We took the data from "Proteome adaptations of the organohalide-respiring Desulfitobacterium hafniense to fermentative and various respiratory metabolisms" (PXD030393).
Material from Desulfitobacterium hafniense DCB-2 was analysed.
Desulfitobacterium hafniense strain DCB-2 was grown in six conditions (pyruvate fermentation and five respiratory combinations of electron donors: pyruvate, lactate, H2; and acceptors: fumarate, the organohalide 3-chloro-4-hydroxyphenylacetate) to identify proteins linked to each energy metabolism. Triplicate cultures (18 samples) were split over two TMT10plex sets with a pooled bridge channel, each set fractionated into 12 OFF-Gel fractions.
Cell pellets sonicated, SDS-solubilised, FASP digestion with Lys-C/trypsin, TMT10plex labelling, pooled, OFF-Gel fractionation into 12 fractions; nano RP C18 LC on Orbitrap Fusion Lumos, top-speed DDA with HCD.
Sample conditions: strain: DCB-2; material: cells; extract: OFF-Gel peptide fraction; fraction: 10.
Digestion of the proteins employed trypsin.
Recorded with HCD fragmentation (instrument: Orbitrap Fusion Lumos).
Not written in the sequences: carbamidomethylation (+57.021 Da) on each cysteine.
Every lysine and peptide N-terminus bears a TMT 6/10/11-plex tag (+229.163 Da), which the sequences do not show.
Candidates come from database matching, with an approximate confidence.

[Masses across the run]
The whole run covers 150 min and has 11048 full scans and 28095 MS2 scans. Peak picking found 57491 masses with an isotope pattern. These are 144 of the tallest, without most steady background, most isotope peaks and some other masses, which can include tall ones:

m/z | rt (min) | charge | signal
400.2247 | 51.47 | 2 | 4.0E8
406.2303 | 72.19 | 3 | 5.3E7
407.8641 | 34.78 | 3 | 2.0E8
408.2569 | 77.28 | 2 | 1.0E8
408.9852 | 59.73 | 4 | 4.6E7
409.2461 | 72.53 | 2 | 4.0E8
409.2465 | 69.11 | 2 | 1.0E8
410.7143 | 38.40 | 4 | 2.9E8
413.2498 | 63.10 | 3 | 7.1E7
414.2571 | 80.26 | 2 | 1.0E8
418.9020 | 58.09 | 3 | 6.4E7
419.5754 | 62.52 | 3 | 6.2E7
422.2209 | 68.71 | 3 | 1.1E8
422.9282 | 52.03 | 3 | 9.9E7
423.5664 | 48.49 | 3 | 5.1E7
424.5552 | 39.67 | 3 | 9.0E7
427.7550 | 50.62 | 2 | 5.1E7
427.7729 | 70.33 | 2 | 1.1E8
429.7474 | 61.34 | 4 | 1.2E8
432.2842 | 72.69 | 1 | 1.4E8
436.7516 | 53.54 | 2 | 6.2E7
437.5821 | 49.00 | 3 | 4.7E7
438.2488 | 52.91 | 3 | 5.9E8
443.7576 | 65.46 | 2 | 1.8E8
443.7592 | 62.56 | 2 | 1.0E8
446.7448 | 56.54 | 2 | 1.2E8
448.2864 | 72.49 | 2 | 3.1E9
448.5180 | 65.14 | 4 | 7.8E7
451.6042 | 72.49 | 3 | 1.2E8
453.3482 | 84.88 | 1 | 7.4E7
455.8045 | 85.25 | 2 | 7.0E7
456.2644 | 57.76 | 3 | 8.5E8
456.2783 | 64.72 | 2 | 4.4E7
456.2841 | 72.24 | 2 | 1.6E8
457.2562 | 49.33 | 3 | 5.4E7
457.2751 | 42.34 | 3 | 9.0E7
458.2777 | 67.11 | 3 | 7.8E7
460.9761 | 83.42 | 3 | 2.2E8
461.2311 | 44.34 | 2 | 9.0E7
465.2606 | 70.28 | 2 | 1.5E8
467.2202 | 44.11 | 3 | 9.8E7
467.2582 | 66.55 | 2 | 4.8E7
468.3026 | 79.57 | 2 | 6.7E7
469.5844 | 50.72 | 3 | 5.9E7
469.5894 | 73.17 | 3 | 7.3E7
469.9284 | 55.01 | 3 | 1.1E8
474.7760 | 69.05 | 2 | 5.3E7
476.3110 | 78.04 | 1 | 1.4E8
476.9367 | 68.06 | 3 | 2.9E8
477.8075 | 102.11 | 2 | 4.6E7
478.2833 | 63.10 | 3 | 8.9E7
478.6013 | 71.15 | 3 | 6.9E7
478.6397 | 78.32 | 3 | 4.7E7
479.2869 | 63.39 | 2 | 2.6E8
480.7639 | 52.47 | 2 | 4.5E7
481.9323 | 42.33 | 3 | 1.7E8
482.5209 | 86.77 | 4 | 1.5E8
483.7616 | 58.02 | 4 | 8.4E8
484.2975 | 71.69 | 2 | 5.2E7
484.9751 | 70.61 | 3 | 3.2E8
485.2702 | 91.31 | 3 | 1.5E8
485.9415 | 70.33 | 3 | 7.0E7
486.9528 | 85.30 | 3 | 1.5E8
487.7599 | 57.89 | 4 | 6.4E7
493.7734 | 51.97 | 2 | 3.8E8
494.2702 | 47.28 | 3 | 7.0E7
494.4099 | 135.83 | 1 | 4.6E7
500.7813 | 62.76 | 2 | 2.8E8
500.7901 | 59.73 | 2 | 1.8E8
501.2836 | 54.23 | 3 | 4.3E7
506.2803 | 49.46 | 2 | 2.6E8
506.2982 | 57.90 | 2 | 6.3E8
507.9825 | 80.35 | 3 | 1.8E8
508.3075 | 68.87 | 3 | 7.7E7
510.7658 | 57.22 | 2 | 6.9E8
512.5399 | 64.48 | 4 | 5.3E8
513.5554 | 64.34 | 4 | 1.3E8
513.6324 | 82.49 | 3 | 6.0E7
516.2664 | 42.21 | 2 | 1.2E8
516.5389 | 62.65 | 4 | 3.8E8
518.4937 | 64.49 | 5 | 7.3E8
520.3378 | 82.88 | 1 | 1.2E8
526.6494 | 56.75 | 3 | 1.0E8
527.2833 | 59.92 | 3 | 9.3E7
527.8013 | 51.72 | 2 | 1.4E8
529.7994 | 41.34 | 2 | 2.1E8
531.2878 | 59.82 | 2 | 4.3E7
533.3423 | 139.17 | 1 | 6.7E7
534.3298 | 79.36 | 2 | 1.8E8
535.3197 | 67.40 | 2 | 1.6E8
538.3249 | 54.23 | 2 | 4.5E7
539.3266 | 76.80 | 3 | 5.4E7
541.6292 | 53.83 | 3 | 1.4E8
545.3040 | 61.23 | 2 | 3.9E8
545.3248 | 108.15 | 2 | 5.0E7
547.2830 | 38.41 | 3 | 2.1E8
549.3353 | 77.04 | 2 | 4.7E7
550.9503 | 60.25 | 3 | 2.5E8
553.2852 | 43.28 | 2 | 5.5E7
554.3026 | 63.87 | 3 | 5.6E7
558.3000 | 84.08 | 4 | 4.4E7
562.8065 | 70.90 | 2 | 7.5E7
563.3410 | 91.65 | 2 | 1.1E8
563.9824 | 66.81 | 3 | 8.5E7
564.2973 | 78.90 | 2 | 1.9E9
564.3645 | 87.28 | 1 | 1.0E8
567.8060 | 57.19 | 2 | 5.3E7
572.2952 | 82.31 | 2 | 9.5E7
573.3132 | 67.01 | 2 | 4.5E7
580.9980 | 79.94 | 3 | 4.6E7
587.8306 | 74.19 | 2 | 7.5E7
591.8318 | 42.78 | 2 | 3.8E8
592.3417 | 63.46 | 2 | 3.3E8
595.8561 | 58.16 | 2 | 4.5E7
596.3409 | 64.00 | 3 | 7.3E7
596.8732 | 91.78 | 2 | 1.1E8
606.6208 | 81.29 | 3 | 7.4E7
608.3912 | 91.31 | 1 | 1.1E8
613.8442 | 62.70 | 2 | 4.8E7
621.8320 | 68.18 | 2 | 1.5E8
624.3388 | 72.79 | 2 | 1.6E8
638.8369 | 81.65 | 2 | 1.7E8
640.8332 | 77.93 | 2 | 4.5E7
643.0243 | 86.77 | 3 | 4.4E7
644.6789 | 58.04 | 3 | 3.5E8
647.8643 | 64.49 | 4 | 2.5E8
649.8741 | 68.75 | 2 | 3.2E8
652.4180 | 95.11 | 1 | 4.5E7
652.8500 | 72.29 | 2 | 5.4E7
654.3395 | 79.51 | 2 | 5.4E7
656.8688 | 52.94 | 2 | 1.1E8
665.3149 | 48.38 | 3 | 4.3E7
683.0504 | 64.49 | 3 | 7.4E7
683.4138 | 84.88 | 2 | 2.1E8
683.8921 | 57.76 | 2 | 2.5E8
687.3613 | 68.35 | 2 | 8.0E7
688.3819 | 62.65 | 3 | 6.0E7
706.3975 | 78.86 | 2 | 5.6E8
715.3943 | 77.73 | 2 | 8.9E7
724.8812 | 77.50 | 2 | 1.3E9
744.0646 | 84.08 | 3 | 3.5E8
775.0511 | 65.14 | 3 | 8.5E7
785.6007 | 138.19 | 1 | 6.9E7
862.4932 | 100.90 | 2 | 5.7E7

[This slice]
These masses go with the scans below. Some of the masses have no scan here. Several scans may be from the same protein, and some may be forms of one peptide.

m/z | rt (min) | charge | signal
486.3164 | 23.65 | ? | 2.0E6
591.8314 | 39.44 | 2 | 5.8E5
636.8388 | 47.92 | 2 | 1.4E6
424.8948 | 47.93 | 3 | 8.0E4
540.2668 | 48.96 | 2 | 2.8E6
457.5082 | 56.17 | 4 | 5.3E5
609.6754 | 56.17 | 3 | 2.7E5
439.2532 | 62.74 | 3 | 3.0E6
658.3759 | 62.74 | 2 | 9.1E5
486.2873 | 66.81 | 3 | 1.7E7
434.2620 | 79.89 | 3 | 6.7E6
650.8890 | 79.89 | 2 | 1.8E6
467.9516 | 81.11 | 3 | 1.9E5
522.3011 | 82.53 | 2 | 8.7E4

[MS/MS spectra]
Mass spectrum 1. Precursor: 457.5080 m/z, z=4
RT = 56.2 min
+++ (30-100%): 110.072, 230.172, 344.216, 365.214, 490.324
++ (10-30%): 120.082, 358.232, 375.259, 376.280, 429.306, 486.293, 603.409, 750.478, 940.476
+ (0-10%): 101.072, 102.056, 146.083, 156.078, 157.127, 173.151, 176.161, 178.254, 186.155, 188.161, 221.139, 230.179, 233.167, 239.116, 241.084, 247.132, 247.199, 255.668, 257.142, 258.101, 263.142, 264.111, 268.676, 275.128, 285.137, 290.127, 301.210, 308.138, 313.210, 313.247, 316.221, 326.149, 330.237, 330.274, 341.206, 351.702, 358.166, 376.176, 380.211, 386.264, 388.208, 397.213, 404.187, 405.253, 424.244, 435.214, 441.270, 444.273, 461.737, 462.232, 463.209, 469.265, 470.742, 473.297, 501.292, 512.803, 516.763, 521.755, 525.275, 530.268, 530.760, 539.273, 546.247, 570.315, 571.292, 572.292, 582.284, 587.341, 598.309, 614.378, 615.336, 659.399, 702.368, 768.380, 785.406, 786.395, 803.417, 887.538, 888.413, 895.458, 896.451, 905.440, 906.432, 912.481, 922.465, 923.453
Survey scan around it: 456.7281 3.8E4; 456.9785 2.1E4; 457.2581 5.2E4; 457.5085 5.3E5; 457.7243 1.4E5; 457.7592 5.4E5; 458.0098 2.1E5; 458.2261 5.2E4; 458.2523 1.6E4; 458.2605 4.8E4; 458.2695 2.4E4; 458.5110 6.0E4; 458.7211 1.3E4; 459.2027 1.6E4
ID: QQESTHHFLNK
Certainty: 99%
Fragment annotation: 376.280 = y(1) +K | 490.324 = y(2) +N | 603.409 = y(3) +L | 750.478 = y(4) +F | 887.538 = y(5) +H | 444.273 = y(5)^2+ | 512.803 = y(6)^2+ +H | 358.232 = b(1) +Q | 486.293 = b(2) +Q | 615.336 = b(3) +E | 702.368 = b(4) +S | 803.417 = b(5) +T | 940.476 = b(6) +H | 470.742 = b(6)^2+ | 539.273 = b(7)^2+ +H | 473.297 = y(2)-NH3 | 469.265 = b(2)-NH3 | 598.309 = b(3)-NH3 | 785.406 = b(5)-H2O | 786.395 = b(5)-NH3 | 922.465 = b(6)-H2O | 923.453 = b(6)-NH3 | 461.737 = b(6)-H2O^2+ | 462.232 = b(6)-NH3^2+ | 530.268 = b(7)-H2O^2+ | 530.760 = b(7)-NH3^2+ | 330.237 = a(1) | 587.341 = a(3) | 912.481 = a(6) | 239.116 = internal TH | 247.132 = internal HH-CO | 257.142 = internal HF-CO | 275.128 = internal HH | 285.137 = internal HF | 308.138 = internal STH-H2O | 326.149 = internal STH | 358.166 = internal THH-H2O | 376.176 = internal THH | 463.209 = internal STHH | 101.072 = imm. Q | 102.056 = imm. E | 110.072 = imm. H | 120.082 = imm. F | 230.172 = cleaved tag

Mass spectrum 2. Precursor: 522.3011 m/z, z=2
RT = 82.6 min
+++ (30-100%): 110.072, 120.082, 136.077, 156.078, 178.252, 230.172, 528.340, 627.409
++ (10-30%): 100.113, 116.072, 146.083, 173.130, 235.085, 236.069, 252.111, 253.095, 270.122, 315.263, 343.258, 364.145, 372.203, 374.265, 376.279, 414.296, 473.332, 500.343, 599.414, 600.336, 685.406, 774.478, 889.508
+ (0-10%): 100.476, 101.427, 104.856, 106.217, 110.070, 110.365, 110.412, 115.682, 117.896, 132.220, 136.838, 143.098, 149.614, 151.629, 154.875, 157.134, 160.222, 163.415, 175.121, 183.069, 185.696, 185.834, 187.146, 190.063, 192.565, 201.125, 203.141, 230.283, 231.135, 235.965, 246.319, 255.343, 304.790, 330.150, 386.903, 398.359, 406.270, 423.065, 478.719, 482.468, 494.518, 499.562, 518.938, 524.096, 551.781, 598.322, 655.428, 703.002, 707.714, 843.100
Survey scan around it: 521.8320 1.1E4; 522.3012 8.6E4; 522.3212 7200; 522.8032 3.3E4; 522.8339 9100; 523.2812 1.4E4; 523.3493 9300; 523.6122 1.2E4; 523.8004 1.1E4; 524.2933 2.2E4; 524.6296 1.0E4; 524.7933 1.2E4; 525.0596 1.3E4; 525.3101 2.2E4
ID: IANVFNH
Certainty: 98%
Fragment annotation: 156.078 = y(1) +H | 270.122 = y(2) +N | 343.258 = b(1) +I | 414.296 = b(2) +A | 528.340 = b(3) +N | 627.409 = b(4) +V | 774.478 = b(5) +F | 252.111 = y(2)-H2O | 253.095 = y(2)-NH3 | 315.263 = a(1) | 500.343 = a(3) | 599.414 = a(4) | 110.072 = imm. H | 120.082 = imm. F | 230.172 = cleaved tag

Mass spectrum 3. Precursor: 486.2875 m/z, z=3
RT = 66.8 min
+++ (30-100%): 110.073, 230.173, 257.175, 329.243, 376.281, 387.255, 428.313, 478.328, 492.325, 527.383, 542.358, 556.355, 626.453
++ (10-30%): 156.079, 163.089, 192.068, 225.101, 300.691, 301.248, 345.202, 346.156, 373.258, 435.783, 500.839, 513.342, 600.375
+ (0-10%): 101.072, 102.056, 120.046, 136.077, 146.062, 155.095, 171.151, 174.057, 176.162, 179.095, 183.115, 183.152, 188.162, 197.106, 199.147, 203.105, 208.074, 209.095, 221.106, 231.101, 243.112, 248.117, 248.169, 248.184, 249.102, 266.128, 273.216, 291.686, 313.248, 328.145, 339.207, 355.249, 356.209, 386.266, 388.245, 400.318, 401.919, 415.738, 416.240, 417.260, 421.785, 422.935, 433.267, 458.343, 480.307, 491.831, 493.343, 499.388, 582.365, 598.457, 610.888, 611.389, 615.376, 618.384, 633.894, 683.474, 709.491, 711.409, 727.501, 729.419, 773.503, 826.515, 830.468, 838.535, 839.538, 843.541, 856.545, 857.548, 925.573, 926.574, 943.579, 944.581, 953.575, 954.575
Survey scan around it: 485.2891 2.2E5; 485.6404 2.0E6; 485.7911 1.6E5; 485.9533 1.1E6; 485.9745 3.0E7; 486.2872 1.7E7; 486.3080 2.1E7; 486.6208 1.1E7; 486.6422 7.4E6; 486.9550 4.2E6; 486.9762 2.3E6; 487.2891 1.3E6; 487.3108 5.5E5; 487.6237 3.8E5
ID: none found

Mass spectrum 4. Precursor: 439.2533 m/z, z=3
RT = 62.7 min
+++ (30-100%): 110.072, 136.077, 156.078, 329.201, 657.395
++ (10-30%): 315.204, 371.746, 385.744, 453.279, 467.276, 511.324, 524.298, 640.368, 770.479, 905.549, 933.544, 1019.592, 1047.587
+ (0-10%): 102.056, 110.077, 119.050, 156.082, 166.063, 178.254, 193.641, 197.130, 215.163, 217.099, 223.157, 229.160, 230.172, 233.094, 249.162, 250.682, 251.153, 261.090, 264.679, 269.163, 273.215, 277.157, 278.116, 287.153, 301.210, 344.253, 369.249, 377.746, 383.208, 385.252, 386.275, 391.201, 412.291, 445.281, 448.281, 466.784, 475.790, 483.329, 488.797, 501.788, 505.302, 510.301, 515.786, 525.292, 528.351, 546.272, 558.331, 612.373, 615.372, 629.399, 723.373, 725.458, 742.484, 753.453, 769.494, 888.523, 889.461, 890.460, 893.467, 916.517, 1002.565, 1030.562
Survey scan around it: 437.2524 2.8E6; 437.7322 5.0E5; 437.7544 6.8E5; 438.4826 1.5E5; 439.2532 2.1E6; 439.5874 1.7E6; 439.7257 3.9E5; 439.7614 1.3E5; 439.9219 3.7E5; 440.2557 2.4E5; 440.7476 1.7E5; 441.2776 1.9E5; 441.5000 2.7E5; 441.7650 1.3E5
ID: RAAEIYNLH
Certainty: 99%
Fragment annotation: 156.078 = y(1) +H | 269.163 = y(2) +L | 383.208 = y(3) +N | 546.272 = y(4) +Y | 287.153 = y(7)^3+ +AEI | 386.275 = b(1) +R | 193.641 = b(1)^2+ | 229.160 = b(2)^2+ +A | 528.351 = b(3) +A | 264.679 = b(3)^2+ | 657.395 = b(4) +E | 329.201 = b(4)^2+ | 770.479 = b(5) +I | 385.744 = b(5)^2+ | 933.544 = b(6) +Y | 467.276 = b(6)^2+ | 1047.587 = b(7) +N | 524.298 = b(7)^2+ | 251.153 = y(2)-H2O | 511.324 = b(3)-NH3 | 640.368 = b(4)-NH3 | 753.453 = b(5)-NH3 | 916.517 = b(6)-NH3 | 1030.562 = b(7)-NH3 | 515.786 = b(7)-NH3^2+ | 629.399 = a(4) | 742.484 = a(5) | 905.549 = a(6) | 1019.592 = a(7) | 249.162 = internal IY-CO | 277.157 = internal IY | 278.116 = internal YN | 391.201 = internal IYN | 102.056 = imm. E | 110.072 = imm. H | 136.077 = imm. Y | 230.172 = cleaved tag

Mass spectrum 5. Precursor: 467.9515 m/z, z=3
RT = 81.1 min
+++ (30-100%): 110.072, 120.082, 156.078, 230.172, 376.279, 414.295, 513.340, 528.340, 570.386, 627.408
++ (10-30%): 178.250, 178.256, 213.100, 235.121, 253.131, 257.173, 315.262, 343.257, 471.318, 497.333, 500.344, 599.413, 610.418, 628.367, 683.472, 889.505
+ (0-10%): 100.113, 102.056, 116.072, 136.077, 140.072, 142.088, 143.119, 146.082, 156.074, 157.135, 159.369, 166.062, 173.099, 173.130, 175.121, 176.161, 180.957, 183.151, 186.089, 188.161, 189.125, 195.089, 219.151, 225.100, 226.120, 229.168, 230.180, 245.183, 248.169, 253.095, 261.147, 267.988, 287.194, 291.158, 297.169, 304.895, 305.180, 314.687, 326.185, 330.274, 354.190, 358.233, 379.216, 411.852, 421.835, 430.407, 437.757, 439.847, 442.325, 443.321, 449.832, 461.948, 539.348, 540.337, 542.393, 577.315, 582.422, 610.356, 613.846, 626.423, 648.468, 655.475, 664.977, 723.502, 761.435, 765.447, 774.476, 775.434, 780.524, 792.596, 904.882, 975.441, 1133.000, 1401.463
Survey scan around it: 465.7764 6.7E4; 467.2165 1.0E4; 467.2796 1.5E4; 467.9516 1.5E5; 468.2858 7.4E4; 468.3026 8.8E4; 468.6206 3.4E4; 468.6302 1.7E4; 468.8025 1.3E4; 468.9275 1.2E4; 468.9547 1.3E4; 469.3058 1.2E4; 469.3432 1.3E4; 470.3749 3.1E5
Against scan 2, this peptide measures about 358.25 Da heavier. The peaks in common include that scan's b(1), b(2), b(3), b(4) and b(5). Moved by the same mass: scan 2's y(2) to 628.367 (y(3) here).
ID: IANVFN(deam)HK
Certainty: 99%
Fragment annotation: 376.279 = y(1) +K | 513.340 = y(2) +H | 257.173 = y(2)^2+ | 628.367 = y(3) +N(deam) | 314.687 = y(3)^2+ | 775.434 = y(4) +F | 437.757 = y(5)^2+ +V | 343.257 = b(1) +I | 414.295 = b(2) +A | 528.340 = b(3) +N | 627.408 = b(4) +V | 774.476 = b(5) +F | 889.505 = b(6) +N(deam) | 610.356 = y(3)-H2O | 315.262 = a(1) | 500.344 = a(3) | 599.413 = a(4) | 461.948 = prec-H2O^3+ | 186.089 = internal AN | 225.100 = internal N(deam)H-CO | 253.095 = internal N(deam)H | 110.072 = imm. H | 120.082 = imm. F | 230.172 = cleaved tag

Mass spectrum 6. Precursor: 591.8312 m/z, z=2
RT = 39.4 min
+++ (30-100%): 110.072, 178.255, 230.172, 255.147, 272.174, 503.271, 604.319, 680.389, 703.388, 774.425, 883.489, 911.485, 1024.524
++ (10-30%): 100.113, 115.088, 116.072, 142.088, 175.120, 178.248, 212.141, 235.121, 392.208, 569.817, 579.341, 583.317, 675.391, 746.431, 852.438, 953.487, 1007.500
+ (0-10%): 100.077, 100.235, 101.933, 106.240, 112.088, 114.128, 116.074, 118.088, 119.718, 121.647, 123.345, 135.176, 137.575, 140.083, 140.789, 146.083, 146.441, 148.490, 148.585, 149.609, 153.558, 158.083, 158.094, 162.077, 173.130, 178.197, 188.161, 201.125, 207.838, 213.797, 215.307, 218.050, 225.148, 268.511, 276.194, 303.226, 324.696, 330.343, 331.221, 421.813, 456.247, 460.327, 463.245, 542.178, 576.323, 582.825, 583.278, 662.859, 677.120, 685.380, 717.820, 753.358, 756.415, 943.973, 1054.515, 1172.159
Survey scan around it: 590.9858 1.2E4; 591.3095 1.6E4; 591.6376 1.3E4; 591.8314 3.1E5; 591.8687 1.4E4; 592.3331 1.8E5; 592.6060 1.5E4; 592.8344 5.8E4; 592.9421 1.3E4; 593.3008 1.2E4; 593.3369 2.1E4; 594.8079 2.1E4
ID: TGDTVAHPR
Certainty: 85%
Fragment annotation: 175.120 = y(1) +R | 272.174 = y(2) +P | 579.341 = y(5) +VAH | 680.389 = y(6) +T | 852.438 = y(8) +GD | 331.221 = b(1) +T | 503.271 = b(3) +GD | 604.319 = b(4) +T | 703.388 = b(5) +V | 774.425 = b(6) +A | 911.485 = b(7) +H | 456.247 = b(7)^2+ | 158.094 = y(1)-NH3 | 255.147 = y(2)-NH3 | 392.208 = y(3)-NH3 | 463.245 = y(4)-NH3 | 685.380 = b(5)-H2O | 756.415 = b(6)-H2O | 303.226 = a(1) | 576.323 = a(4) | 675.391 = a(5) | 746.431 = a(6) | 883.489 = a(7) | 582.825 = prec-H2O^2+ | 583.317 = prec-NH3^2+ | 173.130 = internal TV-CO | 201.125 = internal TV | 235.121 = internal HP | 110.072 = imm. H | 112.088 = imm. R-NH3 | 230.172 = cleaved tag

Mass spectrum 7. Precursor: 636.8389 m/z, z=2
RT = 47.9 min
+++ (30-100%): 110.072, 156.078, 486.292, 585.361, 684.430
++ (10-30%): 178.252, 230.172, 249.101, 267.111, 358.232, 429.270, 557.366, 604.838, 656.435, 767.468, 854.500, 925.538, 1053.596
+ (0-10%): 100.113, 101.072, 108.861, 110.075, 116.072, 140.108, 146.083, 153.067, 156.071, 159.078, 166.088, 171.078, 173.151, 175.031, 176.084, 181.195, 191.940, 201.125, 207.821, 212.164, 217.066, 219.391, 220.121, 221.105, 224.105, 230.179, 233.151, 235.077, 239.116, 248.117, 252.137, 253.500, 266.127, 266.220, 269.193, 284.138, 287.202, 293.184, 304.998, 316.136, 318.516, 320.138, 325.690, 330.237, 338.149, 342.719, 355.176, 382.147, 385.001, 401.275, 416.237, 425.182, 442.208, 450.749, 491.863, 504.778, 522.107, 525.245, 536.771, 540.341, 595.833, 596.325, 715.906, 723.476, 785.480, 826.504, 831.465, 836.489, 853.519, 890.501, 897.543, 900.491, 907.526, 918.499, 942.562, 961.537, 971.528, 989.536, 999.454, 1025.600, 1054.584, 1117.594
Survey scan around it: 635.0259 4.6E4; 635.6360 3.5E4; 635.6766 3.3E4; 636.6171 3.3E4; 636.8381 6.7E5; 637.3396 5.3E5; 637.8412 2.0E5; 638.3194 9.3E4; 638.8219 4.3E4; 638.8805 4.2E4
ID: QAGVVM(ox)SAQH
Certainty: 99%
Fragment annotation: 156.078 = y(1) +H | 284.138 = y(2) +Q | 355.176 = y(3) +A | 442.208 = y(4) +S | 358.232 = b(1) +Q | 429.270 = b(2) +A | 486.292 = b(3) +G | 585.361 = b(4) +V | 684.430 = b(5) +V | 831.465 = b(6) +M(ox) | 918.499 = b(7) +S | 989.536 = b(8) +A | 1117.594 = b(9) +Q | 266.127 = y(2)-H2O | 267.111 = y(2)-NH3 | 338.149 = y(3)-NH3 | 425.182 = y(4)-NH3 | 525.245 = y(5)-CH4SO | 767.468 = b(6)-CH4SO | 854.500 = b(7)-CH4SO | 900.491 = b(7)-H2O | 925.538 = b(8)-CH4SO | 971.528 = b(8)-H2O | 1053.596 = b(9)-CH4SO | 330.237 = a(1) | 401.275 = a(2) | 557.366 = a(4) | 656.435 = a(5) | 890.501 = a(7) | 961.537 = a(8) | 604.838 = prec-CH4SO^2+ | 159.078 = internal SA | 217.066 = internal M(ox)S-H2O | 235.077 = internal M(ox)S | 101.072 = imm. Q | 110.072 = imm. H | 230.172 = cleaved tag

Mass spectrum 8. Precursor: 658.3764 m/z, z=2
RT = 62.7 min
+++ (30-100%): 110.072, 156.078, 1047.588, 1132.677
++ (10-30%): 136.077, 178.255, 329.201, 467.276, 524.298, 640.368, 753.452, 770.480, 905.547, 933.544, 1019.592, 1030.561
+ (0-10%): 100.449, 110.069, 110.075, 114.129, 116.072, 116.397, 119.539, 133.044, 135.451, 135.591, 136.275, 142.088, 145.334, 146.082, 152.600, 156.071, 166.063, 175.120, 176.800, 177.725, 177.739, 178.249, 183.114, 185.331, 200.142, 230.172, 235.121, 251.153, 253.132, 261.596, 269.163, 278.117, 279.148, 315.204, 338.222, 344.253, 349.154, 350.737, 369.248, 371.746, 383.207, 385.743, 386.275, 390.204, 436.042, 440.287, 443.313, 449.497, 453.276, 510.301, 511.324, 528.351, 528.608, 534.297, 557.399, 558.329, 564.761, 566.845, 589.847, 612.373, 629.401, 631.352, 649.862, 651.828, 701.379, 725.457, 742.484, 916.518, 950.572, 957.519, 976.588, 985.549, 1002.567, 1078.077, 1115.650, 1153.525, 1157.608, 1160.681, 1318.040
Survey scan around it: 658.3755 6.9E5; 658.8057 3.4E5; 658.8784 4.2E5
The same neutral mass as scan 4, at another charge and at about the same time. Shared peaks include scan 4's b(5)^2+, b(6), b(6)^2+, b(7), b(7)^2+, y(1), y(2) and y(3).
ID: RAAEIYNLH
Certainty: 99%
Fragment annotation: 156.078 = y(1) +H | 269.163 = y(2) +L | 383.207 = y(3) +N | 386.275 = b(1) +R | 528.351 = b(3) +AA | 329.201 = b(4)^2+ +E | 770.480 = b(5) +I | 385.743 = b(5)^2+ | 933.544 = b(6) +Y | 467.276 = b(6)^2+ | 1047.588 = b(7) +N | 524.298 = b(7)^2+ | 1160.681 = b(8) +L | 251.153 = y(2)-H2O | 440.287 = b(2)-NH3 | 511.324 = b(3)-NH3 | 640.368 = b(4)-NH3 | 753.452 = b(5)-NH3 | 916.518 = b(6)-NH3 | 1030.561 = b(7)-NH3 | 742.484 = a(5) | 905.547 = a(6) | 1019.592 = a(7) | 1132.677 = a(8) | 649.862 = prec-NH3^2+ | 278.117 = internal YN | 110.072 = imm. H | 136.077 = imm. Y | 230.172 = cleaved tag

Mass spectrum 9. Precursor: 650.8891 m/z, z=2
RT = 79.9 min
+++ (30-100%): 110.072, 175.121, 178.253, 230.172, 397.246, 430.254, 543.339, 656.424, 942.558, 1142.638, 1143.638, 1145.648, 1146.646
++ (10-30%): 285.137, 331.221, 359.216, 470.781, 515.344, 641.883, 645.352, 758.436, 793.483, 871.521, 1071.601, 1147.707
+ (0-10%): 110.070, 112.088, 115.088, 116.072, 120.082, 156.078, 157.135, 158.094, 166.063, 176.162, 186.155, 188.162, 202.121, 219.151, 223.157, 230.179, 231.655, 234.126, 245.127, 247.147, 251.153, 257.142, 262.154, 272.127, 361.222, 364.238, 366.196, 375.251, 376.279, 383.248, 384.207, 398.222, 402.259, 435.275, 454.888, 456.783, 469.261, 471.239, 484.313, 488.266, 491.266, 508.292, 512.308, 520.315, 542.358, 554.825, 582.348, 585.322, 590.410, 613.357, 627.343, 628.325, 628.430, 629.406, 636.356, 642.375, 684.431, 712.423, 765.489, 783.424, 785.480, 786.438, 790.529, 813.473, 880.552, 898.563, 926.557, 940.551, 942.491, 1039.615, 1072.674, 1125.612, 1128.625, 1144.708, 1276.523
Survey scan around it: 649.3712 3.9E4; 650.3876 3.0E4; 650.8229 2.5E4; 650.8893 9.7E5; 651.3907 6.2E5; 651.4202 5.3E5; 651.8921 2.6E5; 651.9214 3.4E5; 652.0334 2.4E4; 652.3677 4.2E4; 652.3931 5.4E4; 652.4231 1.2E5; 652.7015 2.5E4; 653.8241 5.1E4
ID: EAIIHFVSR
Certainty: 99%
Fragment annotation: 175.121 = y(1) +R | 262.154 = y(2) +S | 361.222 = y(3) +V | 508.292 = y(4) +F | 645.352 = y(5) +H | 758.436 = y(6) +I | 871.521 = y(7) +I | 942.558 = y(8) +A | 359.216 = b(1) +E | 430.254 = b(2) +A | 543.339 = b(3) +I | 656.424 = b(4) +I | 793.483 = b(5) +H | 397.246 = b(5)^2+ | 940.551 = b(6) +F | 470.781 = b(6)^2+ | 1039.615 = b(7) +V | 520.315 = b(7)^2+ | 158.094 = y(1)-NH3 | 245.127 = y(2)-NH3 | 491.266 = y(4)-NH3 | 627.343 = y(5)-H2O | 628.325 = y(5)-NH3 | 554.825 = b(8)-H2O^2+ | 331.221 = a(1) | 402.259 = a(2) | 515.344 = a(3) | 628.430 = a(4) | 765.489 = a(5) | 641.883 = prec-H2O^2+ | 642.375 = prec-NH3^2+ | 219.151 = internal FV-CO | 223.157 = internal IH-CO | 247.147 = internal FV | 251.153 = internal IH | 257.142 = internal HF-CO | 285.137 = internal HF | 364.238 = internal IIH | 384.207 = internal HFV | 398.222 = internal IHF | 435.275 = internal AIIH | 471.239 = internal HFVS | 110.072 = imm. H | 112.088 = imm. R-NH3 | 120.082 = imm. F | 230.172 = cleaved tag

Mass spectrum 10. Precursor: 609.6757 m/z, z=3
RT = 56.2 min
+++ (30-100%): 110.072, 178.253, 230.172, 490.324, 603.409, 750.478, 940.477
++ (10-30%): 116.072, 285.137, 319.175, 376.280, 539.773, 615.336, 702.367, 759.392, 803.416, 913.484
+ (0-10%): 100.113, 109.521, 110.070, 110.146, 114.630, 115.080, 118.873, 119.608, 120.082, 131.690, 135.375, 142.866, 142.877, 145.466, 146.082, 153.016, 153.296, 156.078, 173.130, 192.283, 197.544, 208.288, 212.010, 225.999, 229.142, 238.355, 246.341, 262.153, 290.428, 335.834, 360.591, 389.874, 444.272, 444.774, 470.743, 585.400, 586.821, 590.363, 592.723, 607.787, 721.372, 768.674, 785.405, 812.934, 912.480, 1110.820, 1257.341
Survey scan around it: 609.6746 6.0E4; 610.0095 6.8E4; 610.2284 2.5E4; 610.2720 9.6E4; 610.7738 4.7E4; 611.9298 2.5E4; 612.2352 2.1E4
The same neutral mass as scan 1, in a different charge state and at about the same time. Shared peaks include that scan's b(5), b(6), b(6)^2+, y(1), y(2), y(3), y(4) and y(5)^2+.
ID: QQESTHHFLNK
Certainty: 99%
Fragment annotation: 376.280 = y(1) +K | 490.324 = y(2) +N | 603.409 = y(3) +L | 750.478 = y(4) +F | 444.272 = y(5)^2+ +H | 615.336 = b(3) +QQE | 702.367 = b(4) +S | 803.416 = b(5) +T | 940.477 = b(6) +H | 470.743 = b(6)^2+ | 585.400 = y(3)-H2O | 785.405 = b(5)-H2O | 912.480 = a(6) | 285.137 = internal HF | 110.072 = imm. H | 120.082 = imm. F | 230.172 = cleaved tag | 444.774 = y(5)^2+ 13C

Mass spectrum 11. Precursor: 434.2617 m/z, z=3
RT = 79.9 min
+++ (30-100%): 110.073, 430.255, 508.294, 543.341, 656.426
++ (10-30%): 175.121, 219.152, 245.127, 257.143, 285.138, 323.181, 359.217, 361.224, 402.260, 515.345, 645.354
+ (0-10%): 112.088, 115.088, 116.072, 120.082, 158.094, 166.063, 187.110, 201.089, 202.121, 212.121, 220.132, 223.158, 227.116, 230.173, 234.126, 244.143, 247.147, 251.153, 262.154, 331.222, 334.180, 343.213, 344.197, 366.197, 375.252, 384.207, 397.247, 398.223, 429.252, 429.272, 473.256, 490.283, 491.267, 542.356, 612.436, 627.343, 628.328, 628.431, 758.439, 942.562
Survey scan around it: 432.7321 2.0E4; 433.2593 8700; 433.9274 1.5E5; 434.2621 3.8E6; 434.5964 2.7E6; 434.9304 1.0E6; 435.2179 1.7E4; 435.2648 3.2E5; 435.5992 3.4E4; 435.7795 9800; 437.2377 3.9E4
Same neutral mass as scan 9, at another charge and at about the same time. Recurring here: scan 9's b(5)^2+, y(1), y(2), y(3), y(4), y(5), y(6) and y(8).
ID: EAIIHFVSR
Certainty: 99%
Fragment annotation: 175.121 = y(1) +R | 262.154 = y(2) +S | 361.224 = y(3) +V | 508.294 = y(4) +F | 645.354 = y(5) +H | 323.181 = y(5)^2+ | 758.439 = y(6) +I | 942.562 = y(8) +AI | 359.217 = b(1) +E | 430.255 = b(2) +A | 543.341 = b(3) +I | 656.426 = b(4) +I | 397.247 = b(5)^2+ +H | 158.094 = y(1)-NH3 | 244.143 = y(2)-H2O | 245.127 = y(2)-NH3 | 343.213 = y(3)-H2O | 344.197 = y(3)-NH3 | 490.283 = y(4)-H2O | 491.267 = y(4)-NH3 | 627.343 = y(5)-H2O | 628.328 = y(5)-NH3 | 331.222 = a(1) | 402.260 = a(2) | 515.345 = a(3) | 628.431 = a(4) | 187.110 = internal VS | 219.152 = internal FV-CO | 223.158 = internal IH-CO | 247.147 = internal FV | 251.153 = internal IH | 257.143 = internal HF-CO | 285.138 = internal HF | 334.180 = internal FVS | 384.207 = internal HFV | 398.223 = internal IHF | 110.073 = imm. H | 112.088 = imm. R-NH3 | 120.082 = imm. F | 230.173 = cleaved tag

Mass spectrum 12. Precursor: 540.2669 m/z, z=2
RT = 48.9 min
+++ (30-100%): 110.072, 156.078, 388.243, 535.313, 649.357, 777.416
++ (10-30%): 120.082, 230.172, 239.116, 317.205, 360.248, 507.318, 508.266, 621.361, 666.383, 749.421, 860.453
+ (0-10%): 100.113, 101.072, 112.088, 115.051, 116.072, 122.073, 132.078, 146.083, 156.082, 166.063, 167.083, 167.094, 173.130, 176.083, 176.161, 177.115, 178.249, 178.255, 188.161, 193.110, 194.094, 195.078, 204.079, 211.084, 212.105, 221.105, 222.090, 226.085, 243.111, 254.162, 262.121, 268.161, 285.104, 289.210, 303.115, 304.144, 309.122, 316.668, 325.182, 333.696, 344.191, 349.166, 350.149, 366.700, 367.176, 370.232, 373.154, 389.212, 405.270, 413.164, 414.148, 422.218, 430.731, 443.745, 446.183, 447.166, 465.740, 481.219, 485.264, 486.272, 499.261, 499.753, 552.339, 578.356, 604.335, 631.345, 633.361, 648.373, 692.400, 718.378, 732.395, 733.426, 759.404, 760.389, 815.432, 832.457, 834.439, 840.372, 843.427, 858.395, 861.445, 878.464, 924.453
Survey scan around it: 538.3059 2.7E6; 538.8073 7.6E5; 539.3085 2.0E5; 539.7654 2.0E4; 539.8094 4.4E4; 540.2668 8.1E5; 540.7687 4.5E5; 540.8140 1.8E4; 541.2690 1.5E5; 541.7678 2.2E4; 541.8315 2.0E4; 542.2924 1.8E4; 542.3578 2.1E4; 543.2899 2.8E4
ID: SAFNQM(ox)H
Certainty: 99%
Fragment annotation: 156.078 = y(1) +H | 303.115 = y(2) +M(ox) | 317.205 = b(1) +S | 388.243 = b(2) +A | 535.313 = b(3) +F | 649.357 = b(4) +N | 777.416 = b(5) +Q | 924.453 = b(6) +M(ox) | 239.116 = y(2)-CH4SO | 285.104 = y(2)-H2O | 367.176 = y(3)-CH4SO | 413.164 = y(3)-H2O | 414.148 = y(3)-NH3 | 481.219 = y(4)-CH4SO | 370.232 = b(2)-H2O | 631.345 = b(4)-H2O | 759.404 = b(5)-H2O | 760.389 = b(5)-NH3 | 860.453 = b(6)-CH4SO | 289.210 = a(1) | 360.248 = a(2) | 507.318 = a(3) | 621.361 = a(4) | 749.421 = a(5) | 508.266 = prec-CH4SO^2+ | 243.111 = internal NQ | 262.121 = internal FN | 101.072 = imm. Q | 110.072 = imm. H | 120.082 = imm. F | 230.172 = cleaved tag

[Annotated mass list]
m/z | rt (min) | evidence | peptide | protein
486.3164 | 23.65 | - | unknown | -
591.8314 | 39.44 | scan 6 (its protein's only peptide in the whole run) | TGDTVAHPR | Reductive dehalogenase (B8FVW7) (rests on one peptide)
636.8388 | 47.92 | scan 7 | QAGVVM(ox)SAQH | ligA
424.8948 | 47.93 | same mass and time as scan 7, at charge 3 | QAGVVM(ox)SAQH | ligA
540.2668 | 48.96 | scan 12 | SAFNQM(ox)H | hrcA
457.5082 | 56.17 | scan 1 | QQESTHHFLNK | ligA
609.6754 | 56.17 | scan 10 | QQESTHHFLNK | ligA
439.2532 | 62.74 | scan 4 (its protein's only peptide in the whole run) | RAAEIYNLH | pheA (rests on one peptide)
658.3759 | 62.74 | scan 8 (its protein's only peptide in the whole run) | RAAEIYNLH | pheA (rests on one peptide)
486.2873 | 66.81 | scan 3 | unknown | -
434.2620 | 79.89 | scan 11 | EAIIHFVSR | ligA
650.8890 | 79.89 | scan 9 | EAIIHFVSR | ligA
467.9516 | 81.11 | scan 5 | IANVFN(deam)HK | hrcA
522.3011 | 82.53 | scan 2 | IANVFNH | hrcA

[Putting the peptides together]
- Scans 1, 7, 9, 10 and 11: 3 peptides of DNA ligase (ligA, B8FP44). These scans cover residues 431-439, 558-568 and 571-580 of its 659 residues.
- Scans 2, 5 and 12: 3 peptides of Heat-inducible transcription repressor HrcA (hrcA, B8FUN6). These scans cover residues 133-139 and 178-185 of its 345 residues.